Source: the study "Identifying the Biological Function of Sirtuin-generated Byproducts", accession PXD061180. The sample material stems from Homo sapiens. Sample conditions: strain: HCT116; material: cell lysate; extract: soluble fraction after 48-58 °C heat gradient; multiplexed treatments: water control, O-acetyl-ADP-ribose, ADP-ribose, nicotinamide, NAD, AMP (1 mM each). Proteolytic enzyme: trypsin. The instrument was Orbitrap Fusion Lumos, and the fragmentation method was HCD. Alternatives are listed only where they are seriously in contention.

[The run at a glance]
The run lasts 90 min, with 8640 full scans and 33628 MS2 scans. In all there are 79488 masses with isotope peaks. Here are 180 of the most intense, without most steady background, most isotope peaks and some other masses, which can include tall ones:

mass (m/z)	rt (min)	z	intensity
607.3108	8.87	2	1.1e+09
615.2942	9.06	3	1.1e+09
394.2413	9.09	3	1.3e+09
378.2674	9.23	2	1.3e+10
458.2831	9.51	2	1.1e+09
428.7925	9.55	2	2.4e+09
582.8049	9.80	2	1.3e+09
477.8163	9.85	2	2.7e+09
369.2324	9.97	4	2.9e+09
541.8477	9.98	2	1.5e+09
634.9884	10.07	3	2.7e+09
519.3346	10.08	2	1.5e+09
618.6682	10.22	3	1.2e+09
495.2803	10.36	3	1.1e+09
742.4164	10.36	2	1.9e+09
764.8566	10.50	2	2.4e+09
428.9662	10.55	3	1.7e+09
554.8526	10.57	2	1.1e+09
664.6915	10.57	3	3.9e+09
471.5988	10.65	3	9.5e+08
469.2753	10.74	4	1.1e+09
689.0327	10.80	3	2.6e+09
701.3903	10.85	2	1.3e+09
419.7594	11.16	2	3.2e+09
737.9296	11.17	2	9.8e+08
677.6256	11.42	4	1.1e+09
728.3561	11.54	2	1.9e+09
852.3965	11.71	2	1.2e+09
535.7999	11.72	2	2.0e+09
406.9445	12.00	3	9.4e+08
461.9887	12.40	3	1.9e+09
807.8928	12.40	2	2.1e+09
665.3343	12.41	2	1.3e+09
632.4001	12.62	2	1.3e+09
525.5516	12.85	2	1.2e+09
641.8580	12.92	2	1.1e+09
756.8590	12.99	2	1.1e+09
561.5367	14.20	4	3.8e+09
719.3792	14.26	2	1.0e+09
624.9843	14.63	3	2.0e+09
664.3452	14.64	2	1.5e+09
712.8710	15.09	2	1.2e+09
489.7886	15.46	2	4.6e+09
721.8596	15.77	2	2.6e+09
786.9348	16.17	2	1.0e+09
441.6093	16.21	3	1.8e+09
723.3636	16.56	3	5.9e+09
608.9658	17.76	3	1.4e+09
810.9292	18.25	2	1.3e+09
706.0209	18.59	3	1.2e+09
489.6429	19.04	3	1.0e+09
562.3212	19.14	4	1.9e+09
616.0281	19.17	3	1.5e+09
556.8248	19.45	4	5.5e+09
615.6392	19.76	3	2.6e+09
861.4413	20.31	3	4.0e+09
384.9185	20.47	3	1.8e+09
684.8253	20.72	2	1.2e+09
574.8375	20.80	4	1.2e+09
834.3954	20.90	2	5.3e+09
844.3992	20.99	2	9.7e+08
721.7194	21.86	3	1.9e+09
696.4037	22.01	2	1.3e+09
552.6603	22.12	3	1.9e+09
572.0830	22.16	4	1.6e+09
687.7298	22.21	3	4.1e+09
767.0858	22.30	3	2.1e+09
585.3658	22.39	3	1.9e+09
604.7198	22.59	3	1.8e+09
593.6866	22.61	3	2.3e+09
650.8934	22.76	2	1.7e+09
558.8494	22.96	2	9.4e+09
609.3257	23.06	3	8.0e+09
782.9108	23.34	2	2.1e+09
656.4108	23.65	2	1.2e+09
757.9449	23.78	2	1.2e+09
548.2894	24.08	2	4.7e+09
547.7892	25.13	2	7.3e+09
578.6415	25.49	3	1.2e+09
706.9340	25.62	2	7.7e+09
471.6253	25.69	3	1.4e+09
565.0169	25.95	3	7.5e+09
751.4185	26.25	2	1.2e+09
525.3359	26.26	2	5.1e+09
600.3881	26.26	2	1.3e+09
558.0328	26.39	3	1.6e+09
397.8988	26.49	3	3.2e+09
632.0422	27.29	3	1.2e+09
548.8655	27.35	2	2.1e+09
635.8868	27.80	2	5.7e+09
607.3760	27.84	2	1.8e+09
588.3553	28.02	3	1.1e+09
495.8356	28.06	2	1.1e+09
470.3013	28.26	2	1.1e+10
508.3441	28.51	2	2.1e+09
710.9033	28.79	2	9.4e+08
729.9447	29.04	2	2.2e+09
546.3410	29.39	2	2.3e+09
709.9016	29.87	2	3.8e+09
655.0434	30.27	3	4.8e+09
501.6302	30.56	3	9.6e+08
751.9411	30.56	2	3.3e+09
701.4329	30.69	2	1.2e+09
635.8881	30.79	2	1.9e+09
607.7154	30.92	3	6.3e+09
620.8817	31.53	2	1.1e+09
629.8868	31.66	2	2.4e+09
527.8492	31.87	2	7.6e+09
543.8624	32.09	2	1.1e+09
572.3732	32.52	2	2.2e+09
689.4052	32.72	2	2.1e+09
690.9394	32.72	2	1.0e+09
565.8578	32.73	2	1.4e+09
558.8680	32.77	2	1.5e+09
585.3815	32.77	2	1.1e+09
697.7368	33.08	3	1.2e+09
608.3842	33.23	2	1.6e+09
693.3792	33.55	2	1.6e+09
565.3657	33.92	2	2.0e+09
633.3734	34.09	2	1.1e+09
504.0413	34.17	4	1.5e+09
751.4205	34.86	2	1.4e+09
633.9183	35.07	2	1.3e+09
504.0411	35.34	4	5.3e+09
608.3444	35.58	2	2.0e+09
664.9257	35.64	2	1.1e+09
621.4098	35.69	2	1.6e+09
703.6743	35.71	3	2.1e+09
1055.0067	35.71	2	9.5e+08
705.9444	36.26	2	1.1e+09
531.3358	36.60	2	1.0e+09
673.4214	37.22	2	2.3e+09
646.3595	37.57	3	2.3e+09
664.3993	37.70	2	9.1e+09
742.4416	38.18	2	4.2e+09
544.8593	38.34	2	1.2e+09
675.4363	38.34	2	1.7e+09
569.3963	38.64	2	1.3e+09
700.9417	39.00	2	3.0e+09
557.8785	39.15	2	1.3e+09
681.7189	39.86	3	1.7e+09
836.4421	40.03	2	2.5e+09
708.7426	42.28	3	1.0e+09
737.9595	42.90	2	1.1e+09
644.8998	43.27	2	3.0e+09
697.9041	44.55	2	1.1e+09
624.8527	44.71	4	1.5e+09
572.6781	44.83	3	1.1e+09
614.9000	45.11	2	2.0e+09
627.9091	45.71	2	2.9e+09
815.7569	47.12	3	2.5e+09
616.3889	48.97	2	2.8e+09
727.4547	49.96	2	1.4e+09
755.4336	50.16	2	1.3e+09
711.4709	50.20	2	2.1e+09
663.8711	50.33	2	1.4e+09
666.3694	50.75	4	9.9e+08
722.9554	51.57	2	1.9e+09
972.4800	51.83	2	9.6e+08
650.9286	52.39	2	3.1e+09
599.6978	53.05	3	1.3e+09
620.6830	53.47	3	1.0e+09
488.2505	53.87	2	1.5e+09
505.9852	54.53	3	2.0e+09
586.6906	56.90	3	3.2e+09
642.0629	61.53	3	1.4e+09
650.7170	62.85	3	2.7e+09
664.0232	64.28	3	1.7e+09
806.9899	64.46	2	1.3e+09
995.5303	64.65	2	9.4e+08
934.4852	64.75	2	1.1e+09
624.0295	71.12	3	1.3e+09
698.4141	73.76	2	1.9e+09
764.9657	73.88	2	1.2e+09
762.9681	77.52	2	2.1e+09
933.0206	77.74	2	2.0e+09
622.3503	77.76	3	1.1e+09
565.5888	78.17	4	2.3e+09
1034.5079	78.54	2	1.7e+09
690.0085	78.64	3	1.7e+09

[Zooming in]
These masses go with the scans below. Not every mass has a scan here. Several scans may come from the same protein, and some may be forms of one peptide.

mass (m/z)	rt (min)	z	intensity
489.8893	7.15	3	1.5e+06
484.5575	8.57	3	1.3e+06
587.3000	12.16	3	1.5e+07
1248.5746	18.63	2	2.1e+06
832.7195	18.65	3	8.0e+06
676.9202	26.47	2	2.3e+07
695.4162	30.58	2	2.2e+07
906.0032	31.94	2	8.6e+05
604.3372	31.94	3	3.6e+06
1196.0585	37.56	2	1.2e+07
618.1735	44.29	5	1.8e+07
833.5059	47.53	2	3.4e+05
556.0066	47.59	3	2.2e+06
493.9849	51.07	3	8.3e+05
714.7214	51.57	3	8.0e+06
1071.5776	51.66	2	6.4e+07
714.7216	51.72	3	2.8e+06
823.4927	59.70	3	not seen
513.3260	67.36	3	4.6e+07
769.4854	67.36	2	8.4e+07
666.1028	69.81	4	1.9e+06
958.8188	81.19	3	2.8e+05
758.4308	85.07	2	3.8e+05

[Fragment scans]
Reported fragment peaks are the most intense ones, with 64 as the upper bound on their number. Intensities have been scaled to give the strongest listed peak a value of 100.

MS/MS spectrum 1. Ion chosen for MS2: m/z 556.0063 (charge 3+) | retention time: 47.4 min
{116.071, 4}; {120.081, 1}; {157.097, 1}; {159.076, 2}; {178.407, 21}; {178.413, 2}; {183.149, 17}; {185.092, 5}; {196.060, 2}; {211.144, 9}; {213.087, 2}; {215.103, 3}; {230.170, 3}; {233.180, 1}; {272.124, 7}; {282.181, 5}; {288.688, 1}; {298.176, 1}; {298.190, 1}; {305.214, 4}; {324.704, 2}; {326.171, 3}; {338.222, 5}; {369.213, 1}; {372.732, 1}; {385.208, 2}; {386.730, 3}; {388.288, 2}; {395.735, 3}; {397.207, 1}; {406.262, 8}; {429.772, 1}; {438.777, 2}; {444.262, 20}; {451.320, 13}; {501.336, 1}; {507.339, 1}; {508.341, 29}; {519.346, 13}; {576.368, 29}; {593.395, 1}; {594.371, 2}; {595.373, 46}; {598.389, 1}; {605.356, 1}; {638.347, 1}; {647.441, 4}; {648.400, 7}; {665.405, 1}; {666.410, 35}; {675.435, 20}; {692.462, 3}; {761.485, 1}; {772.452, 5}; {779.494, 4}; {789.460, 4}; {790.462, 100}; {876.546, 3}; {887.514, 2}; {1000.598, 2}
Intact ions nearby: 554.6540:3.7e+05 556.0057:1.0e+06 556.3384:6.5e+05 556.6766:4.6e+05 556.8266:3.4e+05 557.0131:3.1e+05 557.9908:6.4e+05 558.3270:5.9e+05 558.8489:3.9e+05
Candidates, best first:
1) [TMTpro]-TIGVDPLASGK[TMTpro]	99%
Source protein: Vacuolar-sorting protein SNF8 (SNF8, Q96H20)
Explained peaks: {"internal-GV": 157.097, "internal-AS": 159.076, "internal-PL-CO": 183.149, "internal-DP-CO": 185.092, "internal-PL": 211.144, "internal-DP": 213.087, "internal-VD": 215.103, "internal-GVD": 272.124, "internal-PLA": 282.181, "y3 2+": 298.190, "intact tag": 305.214, "y4-H2O 2+": 324.704, "internal-DPL": 326.171, "internal-PLAS": 369.213, "internal-IGVD": 385.208, "internal-DPLA": 397.207, "b1": 406.262, "y6-H2O 2+": 429.772, "y6 2+": 438.777, "y1": 451.320, "b2-H2O": 501.336, "y2": 508.341, "b2": 519.346, "b3": 576.368, "y3": 595.373, "a4": 647.441, "y4-H2O": 648.400, "y4": 666.410, "b4": 675.435, "y5-H2O": 761.485, "b5-H2O": 772.452, "y5": 779.494, "b5": 790.462, "y6": 876.546, "b6": 887.514, "b7": 1000.598}

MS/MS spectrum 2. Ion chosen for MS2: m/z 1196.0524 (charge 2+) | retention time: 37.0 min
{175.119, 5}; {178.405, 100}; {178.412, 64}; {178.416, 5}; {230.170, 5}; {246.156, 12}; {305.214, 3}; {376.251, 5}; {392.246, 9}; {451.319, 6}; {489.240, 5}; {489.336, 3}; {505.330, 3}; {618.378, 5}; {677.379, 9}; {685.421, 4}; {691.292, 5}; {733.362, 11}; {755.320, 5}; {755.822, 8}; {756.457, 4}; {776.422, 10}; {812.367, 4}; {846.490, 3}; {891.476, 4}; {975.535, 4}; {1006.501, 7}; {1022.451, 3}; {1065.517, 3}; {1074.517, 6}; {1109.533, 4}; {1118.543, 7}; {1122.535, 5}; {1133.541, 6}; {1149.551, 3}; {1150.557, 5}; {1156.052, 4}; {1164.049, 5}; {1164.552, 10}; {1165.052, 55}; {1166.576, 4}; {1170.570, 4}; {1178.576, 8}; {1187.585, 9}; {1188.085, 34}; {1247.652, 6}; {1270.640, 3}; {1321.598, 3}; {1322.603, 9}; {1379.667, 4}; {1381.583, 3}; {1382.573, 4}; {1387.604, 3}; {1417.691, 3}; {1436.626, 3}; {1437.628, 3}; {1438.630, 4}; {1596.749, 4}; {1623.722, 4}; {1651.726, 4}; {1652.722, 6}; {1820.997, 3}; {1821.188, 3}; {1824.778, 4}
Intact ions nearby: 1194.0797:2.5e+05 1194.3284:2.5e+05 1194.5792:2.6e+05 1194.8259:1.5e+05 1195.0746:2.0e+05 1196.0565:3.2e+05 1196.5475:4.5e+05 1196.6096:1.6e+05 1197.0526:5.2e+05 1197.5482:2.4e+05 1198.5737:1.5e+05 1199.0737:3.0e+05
Candidates, best first:
1) [TMTpro]-SLGDVDDGDTVTDFM[Oxidation]AQER	90%
Source protein: Ribosome-releasing factor 2, mitochondrial (GFM2, Q969S9)
Explained peaks: {"y1": 175.119, "intact tag": 305.214, "b1": 392.246, "b2": 505.330, "b4": 677.379, "y6-CH4SO": 733.362, "b6": 891.476, "b7": 1006.501, "y10-CH4SO": 1149.551, "p-CH4SO 2+": 1164.049, "p-CH4SO 2+ isotope": 1164.552, "y12-CH4SO": 1321.598, "y13-CH4SO": 1436.626, "y13-CH4SO isotope": 1437.628, "y13-CH4SO 2nd isotope": 1438.630}

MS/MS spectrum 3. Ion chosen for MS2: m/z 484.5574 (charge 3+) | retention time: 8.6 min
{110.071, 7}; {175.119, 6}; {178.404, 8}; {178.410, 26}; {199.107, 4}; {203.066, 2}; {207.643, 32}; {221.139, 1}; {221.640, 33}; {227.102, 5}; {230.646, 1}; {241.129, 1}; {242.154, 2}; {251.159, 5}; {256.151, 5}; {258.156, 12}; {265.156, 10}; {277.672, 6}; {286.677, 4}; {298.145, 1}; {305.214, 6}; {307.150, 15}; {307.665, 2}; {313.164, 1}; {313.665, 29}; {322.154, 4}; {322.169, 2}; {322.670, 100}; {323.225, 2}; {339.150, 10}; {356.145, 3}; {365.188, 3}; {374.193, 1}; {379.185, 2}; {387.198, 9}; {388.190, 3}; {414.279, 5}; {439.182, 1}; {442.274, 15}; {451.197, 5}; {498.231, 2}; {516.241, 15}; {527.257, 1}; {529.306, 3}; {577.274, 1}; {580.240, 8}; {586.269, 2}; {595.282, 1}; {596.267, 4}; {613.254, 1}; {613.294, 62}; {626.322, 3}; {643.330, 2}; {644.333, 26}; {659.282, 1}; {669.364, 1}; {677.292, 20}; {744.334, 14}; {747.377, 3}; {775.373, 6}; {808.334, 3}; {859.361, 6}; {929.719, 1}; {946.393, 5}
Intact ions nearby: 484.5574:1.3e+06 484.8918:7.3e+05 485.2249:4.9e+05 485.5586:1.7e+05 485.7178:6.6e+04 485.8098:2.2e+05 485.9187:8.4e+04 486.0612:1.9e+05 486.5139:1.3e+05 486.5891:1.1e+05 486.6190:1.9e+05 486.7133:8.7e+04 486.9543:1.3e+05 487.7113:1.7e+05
Candidates, best first:
1) [TMTpro]-HSDMPEEM[Oxidation]R	99%
Source protein: Dynein axonemal light chain 4 (DNAL4, O96015)
Explained peaks: {"imm H": 110.071, "y1": 175.119, "internal-PE-CO": 199.107, "internal-SD": 203.066, "b1 2+": 221.640, "internal-PE": 227.102, "b2-H2O 2+": 256.151, "y2-CH4SO": 258.156, "b2 2+": 265.156, "intact tag": 305.214, "y5-CH4SO 2+": 307.150, "b3-H2O 2+": 313.665, "y2": 322.154, "b3 2+": 322.670, "y5 2+": 339.150, "internal-PEE": 356.145, "b4-H2O 2+": 379.185, "y3-CH4SO": 387.198, "b4 2+": 388.190, "a1": 414.279, "b1": 442.274, "y3": 451.197, "y4-CH4SO": 516.241, "b2": 529.306, "y4": 580.240, "y5-CH4SO": 613.294, "b3-H2O": 626.322, "b3": 644.333, "y5-H2O": 659.282, "y5": 677.292, "y6-CH4SO": 744.334, "a4": 747.377, "b4": 775.373, "y6": 808.334, "y7-CH4SO": 859.361, "y8-CH4SO": 946.393}

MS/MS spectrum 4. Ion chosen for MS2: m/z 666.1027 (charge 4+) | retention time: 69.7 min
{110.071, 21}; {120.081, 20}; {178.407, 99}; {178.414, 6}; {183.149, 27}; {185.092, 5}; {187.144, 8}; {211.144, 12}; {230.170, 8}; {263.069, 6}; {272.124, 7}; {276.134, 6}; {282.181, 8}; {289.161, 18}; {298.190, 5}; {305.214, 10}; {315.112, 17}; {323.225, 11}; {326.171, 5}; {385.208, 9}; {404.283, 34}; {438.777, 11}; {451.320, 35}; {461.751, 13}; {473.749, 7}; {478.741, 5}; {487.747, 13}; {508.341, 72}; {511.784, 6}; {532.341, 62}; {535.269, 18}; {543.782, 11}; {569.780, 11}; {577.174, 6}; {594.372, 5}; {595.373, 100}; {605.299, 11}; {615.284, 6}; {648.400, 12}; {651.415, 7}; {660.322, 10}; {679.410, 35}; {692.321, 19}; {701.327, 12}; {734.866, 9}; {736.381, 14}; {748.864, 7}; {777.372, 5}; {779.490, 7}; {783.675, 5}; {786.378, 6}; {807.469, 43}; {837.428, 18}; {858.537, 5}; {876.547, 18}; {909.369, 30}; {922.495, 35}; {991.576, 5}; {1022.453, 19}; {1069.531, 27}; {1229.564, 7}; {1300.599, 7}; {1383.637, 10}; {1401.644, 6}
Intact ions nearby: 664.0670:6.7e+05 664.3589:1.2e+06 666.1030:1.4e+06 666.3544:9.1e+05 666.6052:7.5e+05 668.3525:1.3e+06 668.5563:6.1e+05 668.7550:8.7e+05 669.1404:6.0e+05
Against scan 1, the neutral mass is about 995.38 Da heavier. The peaks in common include scan 1's y1, y2, y3, y3 2+, y5, y6 and y6 2+. Moved by the same mass: scan 1's b1 to 1401.644 (b9 here).
Candidates, best first:
1) [TMTpro]-VQFQDM[Oxidation]C[Carbamidomethyl]ATIGVDPLASGK[TMTpro]	99%
Source protein: Vacuolar-sorting protein SNF8 (SNF8, Q96H20)
Explained peaks: {"imm F": 120.081, "internal-PL-CO": 183.149, "internal-PL": 211.144, "internal-DM[Oxidation]": 263.069, "internal-GVD": 272.124, "internal-QF": 276.134, "internal-PLA": 282.181, "y3 2+": 298.190, "intact tag": 305.214, "internal-DPL": 326.171, "internal-IGVD": 385.208, "b1": 404.283, "y6 2+": 438.777, "y1": 451.320, "y2": 508.341, "b2": 532.341, "y3": 595.373, "y4-H2O": 648.400, "a3": 651.415, "b3": 679.410, "y5": 779.490, "b4": 807.469, "y6-H2O": 858.537, "y6": 876.547, "b5": 922.495, "y7": 991.576, "b6": 1069.531, "b7": 1229.564, "b8": 1300.599, "b9-H2O": 1383.637, "b9": 1401.644}

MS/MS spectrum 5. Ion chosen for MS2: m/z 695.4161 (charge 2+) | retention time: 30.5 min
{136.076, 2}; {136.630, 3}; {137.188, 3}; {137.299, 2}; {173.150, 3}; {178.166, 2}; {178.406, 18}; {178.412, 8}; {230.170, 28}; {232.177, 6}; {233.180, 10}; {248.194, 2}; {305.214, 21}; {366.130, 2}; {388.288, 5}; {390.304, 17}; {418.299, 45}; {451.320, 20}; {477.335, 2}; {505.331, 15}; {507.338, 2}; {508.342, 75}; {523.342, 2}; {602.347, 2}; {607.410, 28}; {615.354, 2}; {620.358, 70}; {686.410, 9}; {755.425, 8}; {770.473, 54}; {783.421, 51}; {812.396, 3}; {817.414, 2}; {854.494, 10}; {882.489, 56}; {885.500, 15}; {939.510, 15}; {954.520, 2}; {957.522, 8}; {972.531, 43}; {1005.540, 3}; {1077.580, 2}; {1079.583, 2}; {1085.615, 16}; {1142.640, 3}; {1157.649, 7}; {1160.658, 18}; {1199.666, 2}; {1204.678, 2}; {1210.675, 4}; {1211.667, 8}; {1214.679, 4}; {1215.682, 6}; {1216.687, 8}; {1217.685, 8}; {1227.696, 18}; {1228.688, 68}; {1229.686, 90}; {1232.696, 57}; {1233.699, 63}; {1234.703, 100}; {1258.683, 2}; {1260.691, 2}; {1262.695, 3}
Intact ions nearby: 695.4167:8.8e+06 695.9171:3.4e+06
Candidates, best first:
1) [TMTpro]-LSDYVGK[TMTpro]	99%
Source protein: Cilia- and flagella-associated protein 298 (CFAP298, P57076)
Explained peaks: {"imm Y": 136.076, "intact tag": 305.214, "internal-SDY": 366.130, "a1": 390.304, "b1": 418.299, "y1": 451.320, "a2": 477.335, "b2": 505.331, "y2": 508.342, "b3-H2O": 602.347, "y3": 607.410, "b3": 620.358, "p-H2O 2+": 686.410, "a4": 755.425, "y4": 770.473, "b4": 783.421, "a5": 854.494, "b5": 882.489, "y5": 885.500, "b6": 939.510, "y6-H2O": 954.520, "y6": 972.531}

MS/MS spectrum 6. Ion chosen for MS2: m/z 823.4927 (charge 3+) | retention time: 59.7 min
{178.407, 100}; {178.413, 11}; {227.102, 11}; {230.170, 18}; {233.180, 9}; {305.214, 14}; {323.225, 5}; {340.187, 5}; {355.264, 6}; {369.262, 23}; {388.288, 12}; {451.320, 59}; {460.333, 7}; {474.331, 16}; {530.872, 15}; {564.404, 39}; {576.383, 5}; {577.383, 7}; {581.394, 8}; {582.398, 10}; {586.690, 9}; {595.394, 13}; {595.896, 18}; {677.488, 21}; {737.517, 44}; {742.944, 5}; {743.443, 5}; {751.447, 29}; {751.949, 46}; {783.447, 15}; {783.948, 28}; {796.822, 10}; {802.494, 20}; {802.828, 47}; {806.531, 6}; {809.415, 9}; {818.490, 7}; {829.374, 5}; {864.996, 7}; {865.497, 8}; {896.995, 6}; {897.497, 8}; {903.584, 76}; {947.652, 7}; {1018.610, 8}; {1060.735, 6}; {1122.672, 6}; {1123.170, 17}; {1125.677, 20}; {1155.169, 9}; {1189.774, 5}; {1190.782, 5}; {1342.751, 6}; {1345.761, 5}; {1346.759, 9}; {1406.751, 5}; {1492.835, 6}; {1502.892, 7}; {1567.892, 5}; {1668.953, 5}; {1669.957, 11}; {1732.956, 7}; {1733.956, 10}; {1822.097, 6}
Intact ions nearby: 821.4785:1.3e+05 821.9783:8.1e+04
Candidates, best first:
1) [TMTpro]-K[TMTpro]PLLEM[Oxidation]NDPELLK[TMTpro]	99%
Source protein: Ribosome-releasing factor 2, mitochondrial (GFM2, Q969S9)
Explained peaks: {"intact tag": 305.214, "internal-PEL": 340.187, "b1 2+": 369.262, "y1": 451.320, "b3 2+": 474.331, "b4 2+": 530.872, "y2": 564.404, "b5 2+": 595.394, "b5 2+ isotope": 595.896, "y3": 677.488, "b1": 737.517, "b8 2+": 783.447, "b8 2+ isotope": 783.948, "y4": 806.531, "y5": 903.584, "b3": 947.652, "y6": 1018.610, "b4": 1060.735, "b5": 1189.774, "b5 isotope": 1190.782}

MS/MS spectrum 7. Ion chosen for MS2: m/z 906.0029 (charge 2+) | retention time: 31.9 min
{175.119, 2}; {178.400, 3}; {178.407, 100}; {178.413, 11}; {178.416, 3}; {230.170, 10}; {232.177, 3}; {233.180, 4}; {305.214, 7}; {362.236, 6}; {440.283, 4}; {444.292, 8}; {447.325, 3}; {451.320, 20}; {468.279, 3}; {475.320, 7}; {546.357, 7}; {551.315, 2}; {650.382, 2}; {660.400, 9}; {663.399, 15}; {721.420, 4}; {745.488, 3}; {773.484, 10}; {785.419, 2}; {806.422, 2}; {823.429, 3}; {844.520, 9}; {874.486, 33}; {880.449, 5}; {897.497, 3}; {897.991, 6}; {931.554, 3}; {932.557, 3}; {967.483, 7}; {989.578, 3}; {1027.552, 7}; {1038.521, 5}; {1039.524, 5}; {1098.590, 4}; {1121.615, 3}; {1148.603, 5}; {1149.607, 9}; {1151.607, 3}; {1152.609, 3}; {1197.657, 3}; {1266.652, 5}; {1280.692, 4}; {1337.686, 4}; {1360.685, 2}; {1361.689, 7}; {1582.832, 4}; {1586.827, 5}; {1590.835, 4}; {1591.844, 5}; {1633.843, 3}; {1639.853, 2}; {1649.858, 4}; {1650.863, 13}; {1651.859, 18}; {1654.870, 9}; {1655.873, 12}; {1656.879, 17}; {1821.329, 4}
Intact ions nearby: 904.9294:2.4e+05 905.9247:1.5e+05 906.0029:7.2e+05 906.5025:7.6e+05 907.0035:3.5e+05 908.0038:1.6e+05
Candidates, best first:
1) [TMTpro]-GLANLASGC[Carbamidomethyl]PDK[TMTpro]	99%
Source protein: Maestro heat-like repeat-containing protein family member 1 (MROH1, Q8NDA8)
Explained peaks: {"intact tag": 305.214, "b1": 362.236, "a2": 447.325, "y1": 451.320, "b2": 475.320, "b3": 546.357, "b4": 660.400, "y3": 663.399, "a5": 745.488, "b5": 773.484, "y4": 823.429, "b6": 844.520, "y5": 880.449, "p-NH3 2+": 897.497, "p-NH3 2+ isotope": 897.991, "b7": 931.554, "b7 isotope": 932.557, "y6": 967.483, "y7": 1038.521, "y7 isotope": 1039.524, "b9": 1148.603, "y8": 1151.607, "y8 isotope": 1152.609, "b11": 1360.685}

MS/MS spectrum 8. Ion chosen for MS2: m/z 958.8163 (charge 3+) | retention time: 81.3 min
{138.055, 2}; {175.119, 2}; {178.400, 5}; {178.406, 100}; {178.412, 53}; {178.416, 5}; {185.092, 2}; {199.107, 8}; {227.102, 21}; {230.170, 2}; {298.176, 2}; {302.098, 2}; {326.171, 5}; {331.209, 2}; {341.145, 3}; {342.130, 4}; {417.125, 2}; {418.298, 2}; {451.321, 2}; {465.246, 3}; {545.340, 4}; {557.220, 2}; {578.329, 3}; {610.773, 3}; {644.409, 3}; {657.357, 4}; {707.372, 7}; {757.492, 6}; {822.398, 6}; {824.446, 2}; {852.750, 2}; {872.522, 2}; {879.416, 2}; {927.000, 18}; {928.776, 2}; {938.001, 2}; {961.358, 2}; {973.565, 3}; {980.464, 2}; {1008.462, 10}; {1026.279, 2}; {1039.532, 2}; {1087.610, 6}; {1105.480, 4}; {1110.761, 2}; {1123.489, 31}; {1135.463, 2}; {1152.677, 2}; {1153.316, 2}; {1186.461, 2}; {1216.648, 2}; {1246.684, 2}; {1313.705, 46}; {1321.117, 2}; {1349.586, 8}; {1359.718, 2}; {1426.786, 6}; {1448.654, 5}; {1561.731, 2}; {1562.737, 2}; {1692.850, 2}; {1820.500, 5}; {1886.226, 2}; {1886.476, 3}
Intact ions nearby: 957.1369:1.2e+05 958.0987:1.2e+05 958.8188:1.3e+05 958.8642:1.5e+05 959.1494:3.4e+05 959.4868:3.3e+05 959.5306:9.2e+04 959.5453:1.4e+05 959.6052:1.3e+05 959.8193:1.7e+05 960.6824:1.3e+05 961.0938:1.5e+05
Candidates, best first:
1) [TMTpro]-C[Carbamidomethyl]LEDGEDPEVIPENTDLVTLGVR	99%
Source protein: snRNA-activating protein complex subunit 3 (SNAPC3, Q92966)
Explained peaks: {"y1": 175.119, "internal-EDG": 302.098, "internal-PEV": 326.171, "y3": 331.209, "internal-PEN": 341.145, "internal-EDP": 342.130, "internal-DGED": 417.125, "b1": 465.246, "y5": 545.340, "internal-PENTD": 557.220, "b2": 578.329, "y6": 644.409, "y12 2+": 657.357, "b3": 707.372, "y7": 757.492, "b4": 822.398, "y8": 872.522, "b5": 879.416, "y9": 973.565, "a6": 980.464, "b6": 1008.462, "y10": 1087.610, "b7-H2O": 1105.480, "b7": 1123.489, "y11": 1216.648, "y12": 1313.705, "b9": 1349.586, "y13": 1426.786, "b10": 1448.654, "b11": 1561.731, "b11 isotope": 1562.737}

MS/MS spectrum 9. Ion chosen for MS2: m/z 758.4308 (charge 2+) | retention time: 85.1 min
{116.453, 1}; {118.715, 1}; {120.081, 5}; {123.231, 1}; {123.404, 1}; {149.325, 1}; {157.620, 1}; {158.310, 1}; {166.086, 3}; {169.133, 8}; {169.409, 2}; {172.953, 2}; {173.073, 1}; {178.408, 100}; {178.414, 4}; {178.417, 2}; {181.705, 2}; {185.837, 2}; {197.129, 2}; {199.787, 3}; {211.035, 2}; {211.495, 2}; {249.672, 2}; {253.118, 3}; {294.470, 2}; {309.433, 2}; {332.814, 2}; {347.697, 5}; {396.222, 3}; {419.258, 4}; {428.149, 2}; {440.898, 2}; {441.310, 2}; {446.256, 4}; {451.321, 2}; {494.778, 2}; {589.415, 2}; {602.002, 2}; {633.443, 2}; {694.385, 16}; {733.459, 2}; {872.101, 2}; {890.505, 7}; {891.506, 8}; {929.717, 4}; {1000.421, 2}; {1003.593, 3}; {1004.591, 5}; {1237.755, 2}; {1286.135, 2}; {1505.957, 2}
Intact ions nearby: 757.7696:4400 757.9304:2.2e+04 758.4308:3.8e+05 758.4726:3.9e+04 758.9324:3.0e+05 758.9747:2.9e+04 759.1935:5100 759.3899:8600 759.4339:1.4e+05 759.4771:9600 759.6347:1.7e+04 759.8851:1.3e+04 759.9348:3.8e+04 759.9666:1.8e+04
Candidates, best first:
1) [TMTpro]-NFQPVIIFSF	99%
Source protein: Exosome RNA helicase MTR4 (MTREX, P42285)
Explained peaks: {"imm F": 120.081, "y1": 166.086, "y2": 253.118, "b1": 419.258, "b3": 694.385, "b5": 890.505, "b5 isotope": 891.506, "b6": 1003.593}

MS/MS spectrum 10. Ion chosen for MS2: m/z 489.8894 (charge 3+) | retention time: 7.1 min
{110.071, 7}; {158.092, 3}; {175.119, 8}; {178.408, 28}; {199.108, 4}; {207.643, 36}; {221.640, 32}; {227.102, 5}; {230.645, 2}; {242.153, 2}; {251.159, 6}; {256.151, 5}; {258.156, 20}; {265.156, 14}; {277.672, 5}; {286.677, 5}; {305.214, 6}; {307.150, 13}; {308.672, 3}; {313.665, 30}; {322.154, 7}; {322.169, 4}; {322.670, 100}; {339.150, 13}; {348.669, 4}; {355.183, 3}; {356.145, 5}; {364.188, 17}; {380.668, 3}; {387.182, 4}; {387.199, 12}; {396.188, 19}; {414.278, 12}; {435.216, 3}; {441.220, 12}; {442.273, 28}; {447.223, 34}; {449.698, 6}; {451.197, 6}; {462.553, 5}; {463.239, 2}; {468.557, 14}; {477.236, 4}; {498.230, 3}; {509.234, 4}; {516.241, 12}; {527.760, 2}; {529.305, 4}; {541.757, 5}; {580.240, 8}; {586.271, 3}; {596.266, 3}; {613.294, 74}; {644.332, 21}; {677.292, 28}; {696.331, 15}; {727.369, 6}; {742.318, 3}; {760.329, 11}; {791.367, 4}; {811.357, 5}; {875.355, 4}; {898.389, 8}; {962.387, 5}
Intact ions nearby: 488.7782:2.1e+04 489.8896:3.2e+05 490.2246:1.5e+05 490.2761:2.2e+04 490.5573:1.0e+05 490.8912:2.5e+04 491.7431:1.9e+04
Relative to scan 3, this peptide measures about 16.00 Da heavier. Shared peaks include that scan's b3, b3 2+, y1, y2, y3, y4, y5 and y5 2+. Shifted by that mass, divided by the ion's charge: scan 3's b4 to 791.367, b4 2+ to 396.188.
Candidates, best first:
1) [TMTpro]-HSDM[Oxidation]PEEM[Oxidation]R	99%
Source protein: Dynein axonemal light chain 4 (DNAL4, O96015)
Explained peaks: {"imm H": 110.071, "y1-NH3": 158.092, "y1": 175.119, "internal-PE-CO": 199.108, "b1 2+": 221.640, "internal-PE": 227.102, "b2-H2O 2+": 256.151, "y2-CH4SO": 258.156, "b2 2+": 265.156, "intact tag": 305.214, "y5-CH4SO 2+": 307.150, "b3-H2O 2+": 313.665, "y2": 322.154, "b3 2+": 322.670, "y5 2+": 339.150, "internal-PEE": 356.145, "b4-H2O 2+": 387.182, "y3-CH4SO": 387.199, "b4 2+": 396.188, "a1": 414.278, "b1": 442.273, "y3": 451.197, "p-CH4SO 3+": 468.557, "b6 2+": 509.234, "y4-CH4SO": 516.241, "b2": 529.305, "y4": 580.240, "y5-CH4SO": 613.294, "b3": 644.332, "y5": 677.292, "b4-CH4SO": 727.369, "y6-CH4SO": 760.329, "b4": 791.367, "y7-CH4SO": 875.355, "y8-CH4SO": 962.387}

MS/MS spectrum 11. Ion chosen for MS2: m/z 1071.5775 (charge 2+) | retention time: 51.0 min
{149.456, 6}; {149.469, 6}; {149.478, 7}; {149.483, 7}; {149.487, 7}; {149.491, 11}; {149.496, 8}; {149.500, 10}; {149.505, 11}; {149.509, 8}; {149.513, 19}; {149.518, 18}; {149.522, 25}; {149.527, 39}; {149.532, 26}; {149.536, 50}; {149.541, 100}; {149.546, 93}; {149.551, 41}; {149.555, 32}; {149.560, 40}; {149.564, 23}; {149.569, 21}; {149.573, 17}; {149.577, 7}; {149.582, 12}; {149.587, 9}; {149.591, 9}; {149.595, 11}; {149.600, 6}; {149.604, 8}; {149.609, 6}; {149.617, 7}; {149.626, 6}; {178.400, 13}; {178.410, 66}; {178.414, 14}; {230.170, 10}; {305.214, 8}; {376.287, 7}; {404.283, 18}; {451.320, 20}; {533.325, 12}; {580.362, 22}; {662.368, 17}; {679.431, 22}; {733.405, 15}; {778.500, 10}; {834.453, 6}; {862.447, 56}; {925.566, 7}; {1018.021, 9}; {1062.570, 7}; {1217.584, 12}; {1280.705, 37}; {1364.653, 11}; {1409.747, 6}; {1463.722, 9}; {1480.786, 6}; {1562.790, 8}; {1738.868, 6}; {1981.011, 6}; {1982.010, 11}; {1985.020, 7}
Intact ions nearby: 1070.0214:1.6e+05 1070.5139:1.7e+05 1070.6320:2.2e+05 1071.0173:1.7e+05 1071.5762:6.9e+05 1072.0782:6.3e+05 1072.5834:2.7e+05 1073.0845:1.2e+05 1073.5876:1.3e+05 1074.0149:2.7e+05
Candidates, best first:
1) [TMTpro]-VEEAEPEEFVVEK[TMTpro]	99%
Source protein: Chromobox protein homolog 3 (CBX3, Q13185)
Explained peaks: {"intact tag": 305.214, "a1": 376.287, "b1": 404.283, "y1": 451.320, "b2": 533.325, "y2": 580.362, "b3": 662.368, "y3": 679.431, "b4": 733.405, "y4": 778.500, "a5": 834.453, "b5": 862.447, "y5": 925.566, "p-H2O 2+": 1062.570, "b8": 1217.584, "y8": 1280.705, "b9": 1364.653, "y9": 1409.747, "b10": 1463.722, "y10": 1480.786, "b11": 1562.790, "y12": 1738.868}

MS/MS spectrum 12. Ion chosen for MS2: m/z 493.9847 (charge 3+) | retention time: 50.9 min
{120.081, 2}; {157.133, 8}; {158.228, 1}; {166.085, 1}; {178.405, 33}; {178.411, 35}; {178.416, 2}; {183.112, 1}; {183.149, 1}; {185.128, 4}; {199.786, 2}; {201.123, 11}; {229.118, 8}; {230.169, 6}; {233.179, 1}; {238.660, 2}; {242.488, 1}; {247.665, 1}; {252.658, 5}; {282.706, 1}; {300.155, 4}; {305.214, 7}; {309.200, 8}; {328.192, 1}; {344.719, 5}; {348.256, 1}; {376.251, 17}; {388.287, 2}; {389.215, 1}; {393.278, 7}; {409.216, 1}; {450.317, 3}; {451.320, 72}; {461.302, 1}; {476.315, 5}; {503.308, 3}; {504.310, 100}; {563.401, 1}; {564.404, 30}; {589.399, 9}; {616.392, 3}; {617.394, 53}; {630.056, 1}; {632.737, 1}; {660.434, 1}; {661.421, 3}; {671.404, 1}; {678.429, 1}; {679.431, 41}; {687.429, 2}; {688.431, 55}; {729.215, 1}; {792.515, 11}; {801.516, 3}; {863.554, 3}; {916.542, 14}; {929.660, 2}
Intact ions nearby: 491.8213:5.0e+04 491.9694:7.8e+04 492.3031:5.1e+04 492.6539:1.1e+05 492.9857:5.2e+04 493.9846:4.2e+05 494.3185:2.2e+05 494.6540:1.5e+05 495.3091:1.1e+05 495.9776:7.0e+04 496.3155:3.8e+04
Candidates, best first:
1) [TMTpro]-AQIAIDIK[TMTpro]	99%
Source protein: Exosome RNA helicase MTR4 (MTREX, P42285)
Explained peaks: {"internal-IA-CO": 157.133, "internal-IA": 185.128, "internal-ID-CO": 201.123, "internal-ID": 229.118, "y2 2+": 282.706, "internal-AID": 300.155, "intact tag": 305.214, "a1": 348.256, "b1": 376.251, "y1": 451.320, "a2": 476.315, "b2": 504.310, "y2": 564.404, "a3": 589.399, "b3": 617.394, "a4": 660.434, "y3-H2O": 661.421, "b4-NH3": 671.404, "y3": 679.431, "b4": 688.431, "y4": 792.515, "b5": 801.516, "y5": 863.554, "b6": 916.542}

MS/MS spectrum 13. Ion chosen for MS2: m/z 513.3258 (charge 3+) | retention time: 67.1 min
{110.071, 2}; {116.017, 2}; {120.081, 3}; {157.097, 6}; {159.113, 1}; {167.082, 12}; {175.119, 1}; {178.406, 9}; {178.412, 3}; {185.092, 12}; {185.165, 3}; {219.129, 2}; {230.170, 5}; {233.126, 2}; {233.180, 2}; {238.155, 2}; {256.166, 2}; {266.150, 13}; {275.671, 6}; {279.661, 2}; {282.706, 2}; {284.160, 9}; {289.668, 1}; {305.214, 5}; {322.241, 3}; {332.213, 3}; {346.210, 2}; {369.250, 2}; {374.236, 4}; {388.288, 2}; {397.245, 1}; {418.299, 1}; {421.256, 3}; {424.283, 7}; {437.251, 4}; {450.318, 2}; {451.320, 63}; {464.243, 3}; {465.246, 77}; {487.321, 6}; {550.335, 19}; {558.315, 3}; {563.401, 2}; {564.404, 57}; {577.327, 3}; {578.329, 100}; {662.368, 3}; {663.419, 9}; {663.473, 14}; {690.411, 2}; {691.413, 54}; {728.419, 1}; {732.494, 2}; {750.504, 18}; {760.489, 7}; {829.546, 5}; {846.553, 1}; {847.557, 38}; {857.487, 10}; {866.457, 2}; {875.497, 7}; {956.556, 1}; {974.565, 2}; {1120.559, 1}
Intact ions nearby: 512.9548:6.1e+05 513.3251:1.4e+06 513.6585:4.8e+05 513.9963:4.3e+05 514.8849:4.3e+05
Candidates, best first:
1) [TMTpro]-C[Carbamidomethyl]IIPSVIK[TMTpro]	99%
Source protein: Actin-related protein 10 (ACTR10, Q9NZ32)
Explained peaks: {"internal-PS-CO": 157.097, "internal-PS-H2O": 167.082, "internal-PS": 185.092, "internal-PSV-H2O": 266.150, "y2 2+": 282.706, "internal-PSV": 284.160, "intact tag": 305.214, "internal-IPSV": 397.245, "y5 2+": 424.283, "a1": 437.251, "y1": 451.320, "b1": 465.246, "a2": 550.335, "y2": 564.404, "b2": 578.329, "a3": 663.419, "y3": 663.473, "b3": 691.413, "y4-H2O": 732.494, "y4": 750.504, "y5-H2O": 829.546, "y5": 847.557, "b5-H2O": 857.487, "b5": 875.497, "b6-H2O": 956.556, "b6": 974.565}
Likely also present: [TMTpro]-IEDFGLHFVR, 3+, precursor 512.96. Ions: y1 175.119, y3 421.256, y4 558.315, b3 662.368, y6 728.419, b5 866.457

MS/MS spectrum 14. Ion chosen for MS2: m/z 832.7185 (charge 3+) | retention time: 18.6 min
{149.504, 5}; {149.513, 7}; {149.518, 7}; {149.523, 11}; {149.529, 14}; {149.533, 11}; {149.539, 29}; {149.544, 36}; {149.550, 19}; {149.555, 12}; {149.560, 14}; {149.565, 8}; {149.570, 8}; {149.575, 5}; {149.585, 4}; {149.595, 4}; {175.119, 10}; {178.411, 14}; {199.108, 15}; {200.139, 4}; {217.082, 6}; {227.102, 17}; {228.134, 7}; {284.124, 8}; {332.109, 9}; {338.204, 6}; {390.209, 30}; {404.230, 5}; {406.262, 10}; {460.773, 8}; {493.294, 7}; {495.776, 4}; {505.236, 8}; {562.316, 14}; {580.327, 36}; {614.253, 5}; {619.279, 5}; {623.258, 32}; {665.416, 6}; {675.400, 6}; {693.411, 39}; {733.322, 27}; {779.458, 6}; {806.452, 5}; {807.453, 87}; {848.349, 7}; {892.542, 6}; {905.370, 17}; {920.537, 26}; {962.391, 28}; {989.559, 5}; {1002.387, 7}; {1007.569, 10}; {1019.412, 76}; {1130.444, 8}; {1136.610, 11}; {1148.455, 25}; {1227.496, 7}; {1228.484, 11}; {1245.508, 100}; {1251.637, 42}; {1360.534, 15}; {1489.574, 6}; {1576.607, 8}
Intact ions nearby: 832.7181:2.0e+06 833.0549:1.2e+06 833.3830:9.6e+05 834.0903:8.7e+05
Candidates, best first:
1) [TMTpro]-TSSLNLSEDPEGGGDNNDSQR	99%
Source protein: Roquin-1 (RC3H1, Q5TC82)
Explained peaks: {"y1": 175.119, "internal-PE-CO": 199.108, "internal-LN-CO": 200.139, "internal-SE": 217.082, "internal-PE": 227.102, "internal-LN": 228.134, "internal-PEG": 284.124, "internal-SED": 332.109, "y3": 390.209, "b1": 406.262, "b2": 493.294, "y4": 505.236, "b3-H2O": 562.316, "b3": 580.327, "y12-H2O 2+": 614.253, "y5": 619.279, "y12 2+": 623.258, "a4": 665.416, "b4-H2O": 675.400, "b4": 693.411, "y6": 733.322, "a5": 779.458, "b5": 807.453, "y7": 848.349, "a6": 892.542, "y8": 905.370, "b6": 920.537, "y9": 962.391, "b7-H2O": 989.559, "y10-NH3": 1002.387, "b7": 1007.569, "y10": 1019.412, "y11-H2O": 1130.444, "b8": 1136.610, "y11": 1148.455, "y12-H2O": 1227.496, "y12-NH3": 1228.484, "y12": 1245.508, "b9": 1251.637, "y13": 1360.534, "y14": 1489.574, "y15": 1576.607}

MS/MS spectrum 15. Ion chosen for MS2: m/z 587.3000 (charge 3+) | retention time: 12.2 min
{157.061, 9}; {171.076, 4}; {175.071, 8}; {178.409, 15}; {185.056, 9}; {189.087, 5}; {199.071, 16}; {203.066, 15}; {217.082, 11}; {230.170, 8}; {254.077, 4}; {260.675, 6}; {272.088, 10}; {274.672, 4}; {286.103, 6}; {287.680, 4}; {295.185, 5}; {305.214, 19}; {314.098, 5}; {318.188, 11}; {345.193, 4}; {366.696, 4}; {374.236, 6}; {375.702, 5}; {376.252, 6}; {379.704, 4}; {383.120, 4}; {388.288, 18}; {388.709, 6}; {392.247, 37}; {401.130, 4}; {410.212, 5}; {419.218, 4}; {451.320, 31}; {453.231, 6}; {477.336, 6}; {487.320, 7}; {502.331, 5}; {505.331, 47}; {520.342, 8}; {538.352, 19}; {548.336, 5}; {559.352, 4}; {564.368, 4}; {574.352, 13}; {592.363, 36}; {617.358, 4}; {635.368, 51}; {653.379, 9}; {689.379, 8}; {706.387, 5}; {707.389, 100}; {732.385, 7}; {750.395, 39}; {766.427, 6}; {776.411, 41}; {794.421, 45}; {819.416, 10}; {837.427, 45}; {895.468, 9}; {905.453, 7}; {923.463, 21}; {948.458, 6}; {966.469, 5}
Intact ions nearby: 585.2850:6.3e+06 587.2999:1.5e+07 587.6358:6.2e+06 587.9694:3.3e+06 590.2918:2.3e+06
Candidates, best first: no confident match

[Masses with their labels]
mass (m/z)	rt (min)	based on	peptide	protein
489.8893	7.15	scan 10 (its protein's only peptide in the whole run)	[TMTpro]-HSDM[Oxidation]PEEM[Oxidation]R	DNAL4 (rests on one peptide)
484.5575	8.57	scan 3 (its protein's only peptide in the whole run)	[TMTpro]-HSDMPEEM[Oxidation]R	DNAL4 (rests on one peptide)
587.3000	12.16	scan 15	unknown	-
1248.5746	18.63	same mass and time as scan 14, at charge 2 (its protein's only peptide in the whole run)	[TMTpro]-TSSLNLSEDPEGGGDNNDSQR	RC3H1 (rests on one peptide)
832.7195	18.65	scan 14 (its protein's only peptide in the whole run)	[TMTpro]-TSSLNLSEDPEGGGDNNDSQR	RC3H1 (rests on one peptide)
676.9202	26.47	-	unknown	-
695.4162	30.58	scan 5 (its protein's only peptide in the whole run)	[TMTpro]-LSDYVGK[TMTpro]	CFAP298 (rests on one peptide)
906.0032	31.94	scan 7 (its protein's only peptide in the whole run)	[TMTpro]-GLANLASGC[Carbamidomethyl]PDK[TMTpro]	MROH1 (rests on one peptide)
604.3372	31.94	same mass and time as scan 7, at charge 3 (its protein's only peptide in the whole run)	[TMTpro]-GLANLASGC[Carbamidomethyl]PDK[TMTpro]	MROH1 (rests on one peptide)
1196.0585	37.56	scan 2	[TMTpro]-SLGDVDDGDTVTDFM[Oxidation]AQER	GFM2
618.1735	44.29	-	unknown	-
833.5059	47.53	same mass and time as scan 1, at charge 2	[TMTpro]-TIGVDPLASGK[TMTpro]	SNF8
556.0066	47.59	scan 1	[TMTpro]-TIGVDPLASGK[TMTpro]	SNF8
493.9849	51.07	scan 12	[TMTpro]-AQIAIDIK[TMTpro]	MTREX
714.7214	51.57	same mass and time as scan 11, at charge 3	[TMTpro]-VEEAEPEEFVVEK[TMTpro]	CBX3
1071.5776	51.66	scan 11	[TMTpro]-VEEAEPEEFVVEK[TMTpro]	CBX3
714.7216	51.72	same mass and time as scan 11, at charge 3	[TMTpro]-VEEAEPEEFVVEK[TMTpro]	CBX3
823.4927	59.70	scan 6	[TMTpro]-K[TMTpro]PLLEM[Oxidation]NDPELLK[TMTpro]	GFM2
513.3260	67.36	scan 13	[TMTpro]-C[Carbamidomethyl]IIPSVIK[TMTpro]	ACTR10
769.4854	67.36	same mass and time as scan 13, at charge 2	[TMTpro]-C[Carbamidomethyl]IIPSVIK[TMTpro]	ACTR10
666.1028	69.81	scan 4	[TMTpro]-VQFQDM[Oxidation]C[Carbamidomethyl]ATIGVDPLASGK[TMTpro]	SNF8
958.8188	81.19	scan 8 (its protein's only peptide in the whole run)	[TMTpro]-C[Carbamidomethyl]LEDGEDPEVIPENTDLVTLGVR	SNAPC3 (rests on one peptide)
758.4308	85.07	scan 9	[TMTpro]-NFQPVIIFSF	MTREX

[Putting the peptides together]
- Scans 1 and 4: 2 peptides of Vacuolar-sorting protein SNF8 (SNF8, Q96H20). These scans cover residues 66-84 of its 258 residues.
- Scans 2 and 6: 2 peptides of Ribosome-releasing factor 2, mitochondrial (GFM2, Q969S9). These scans cover residues 99-117 and 259-271 of its 779 residues.
- Scans 9 and 12: 2 peptides of Exosome RNA helicase MTR4 (MTREX, P42285). These scans cover residues 385-394 and 826-833 of its 1042 residues.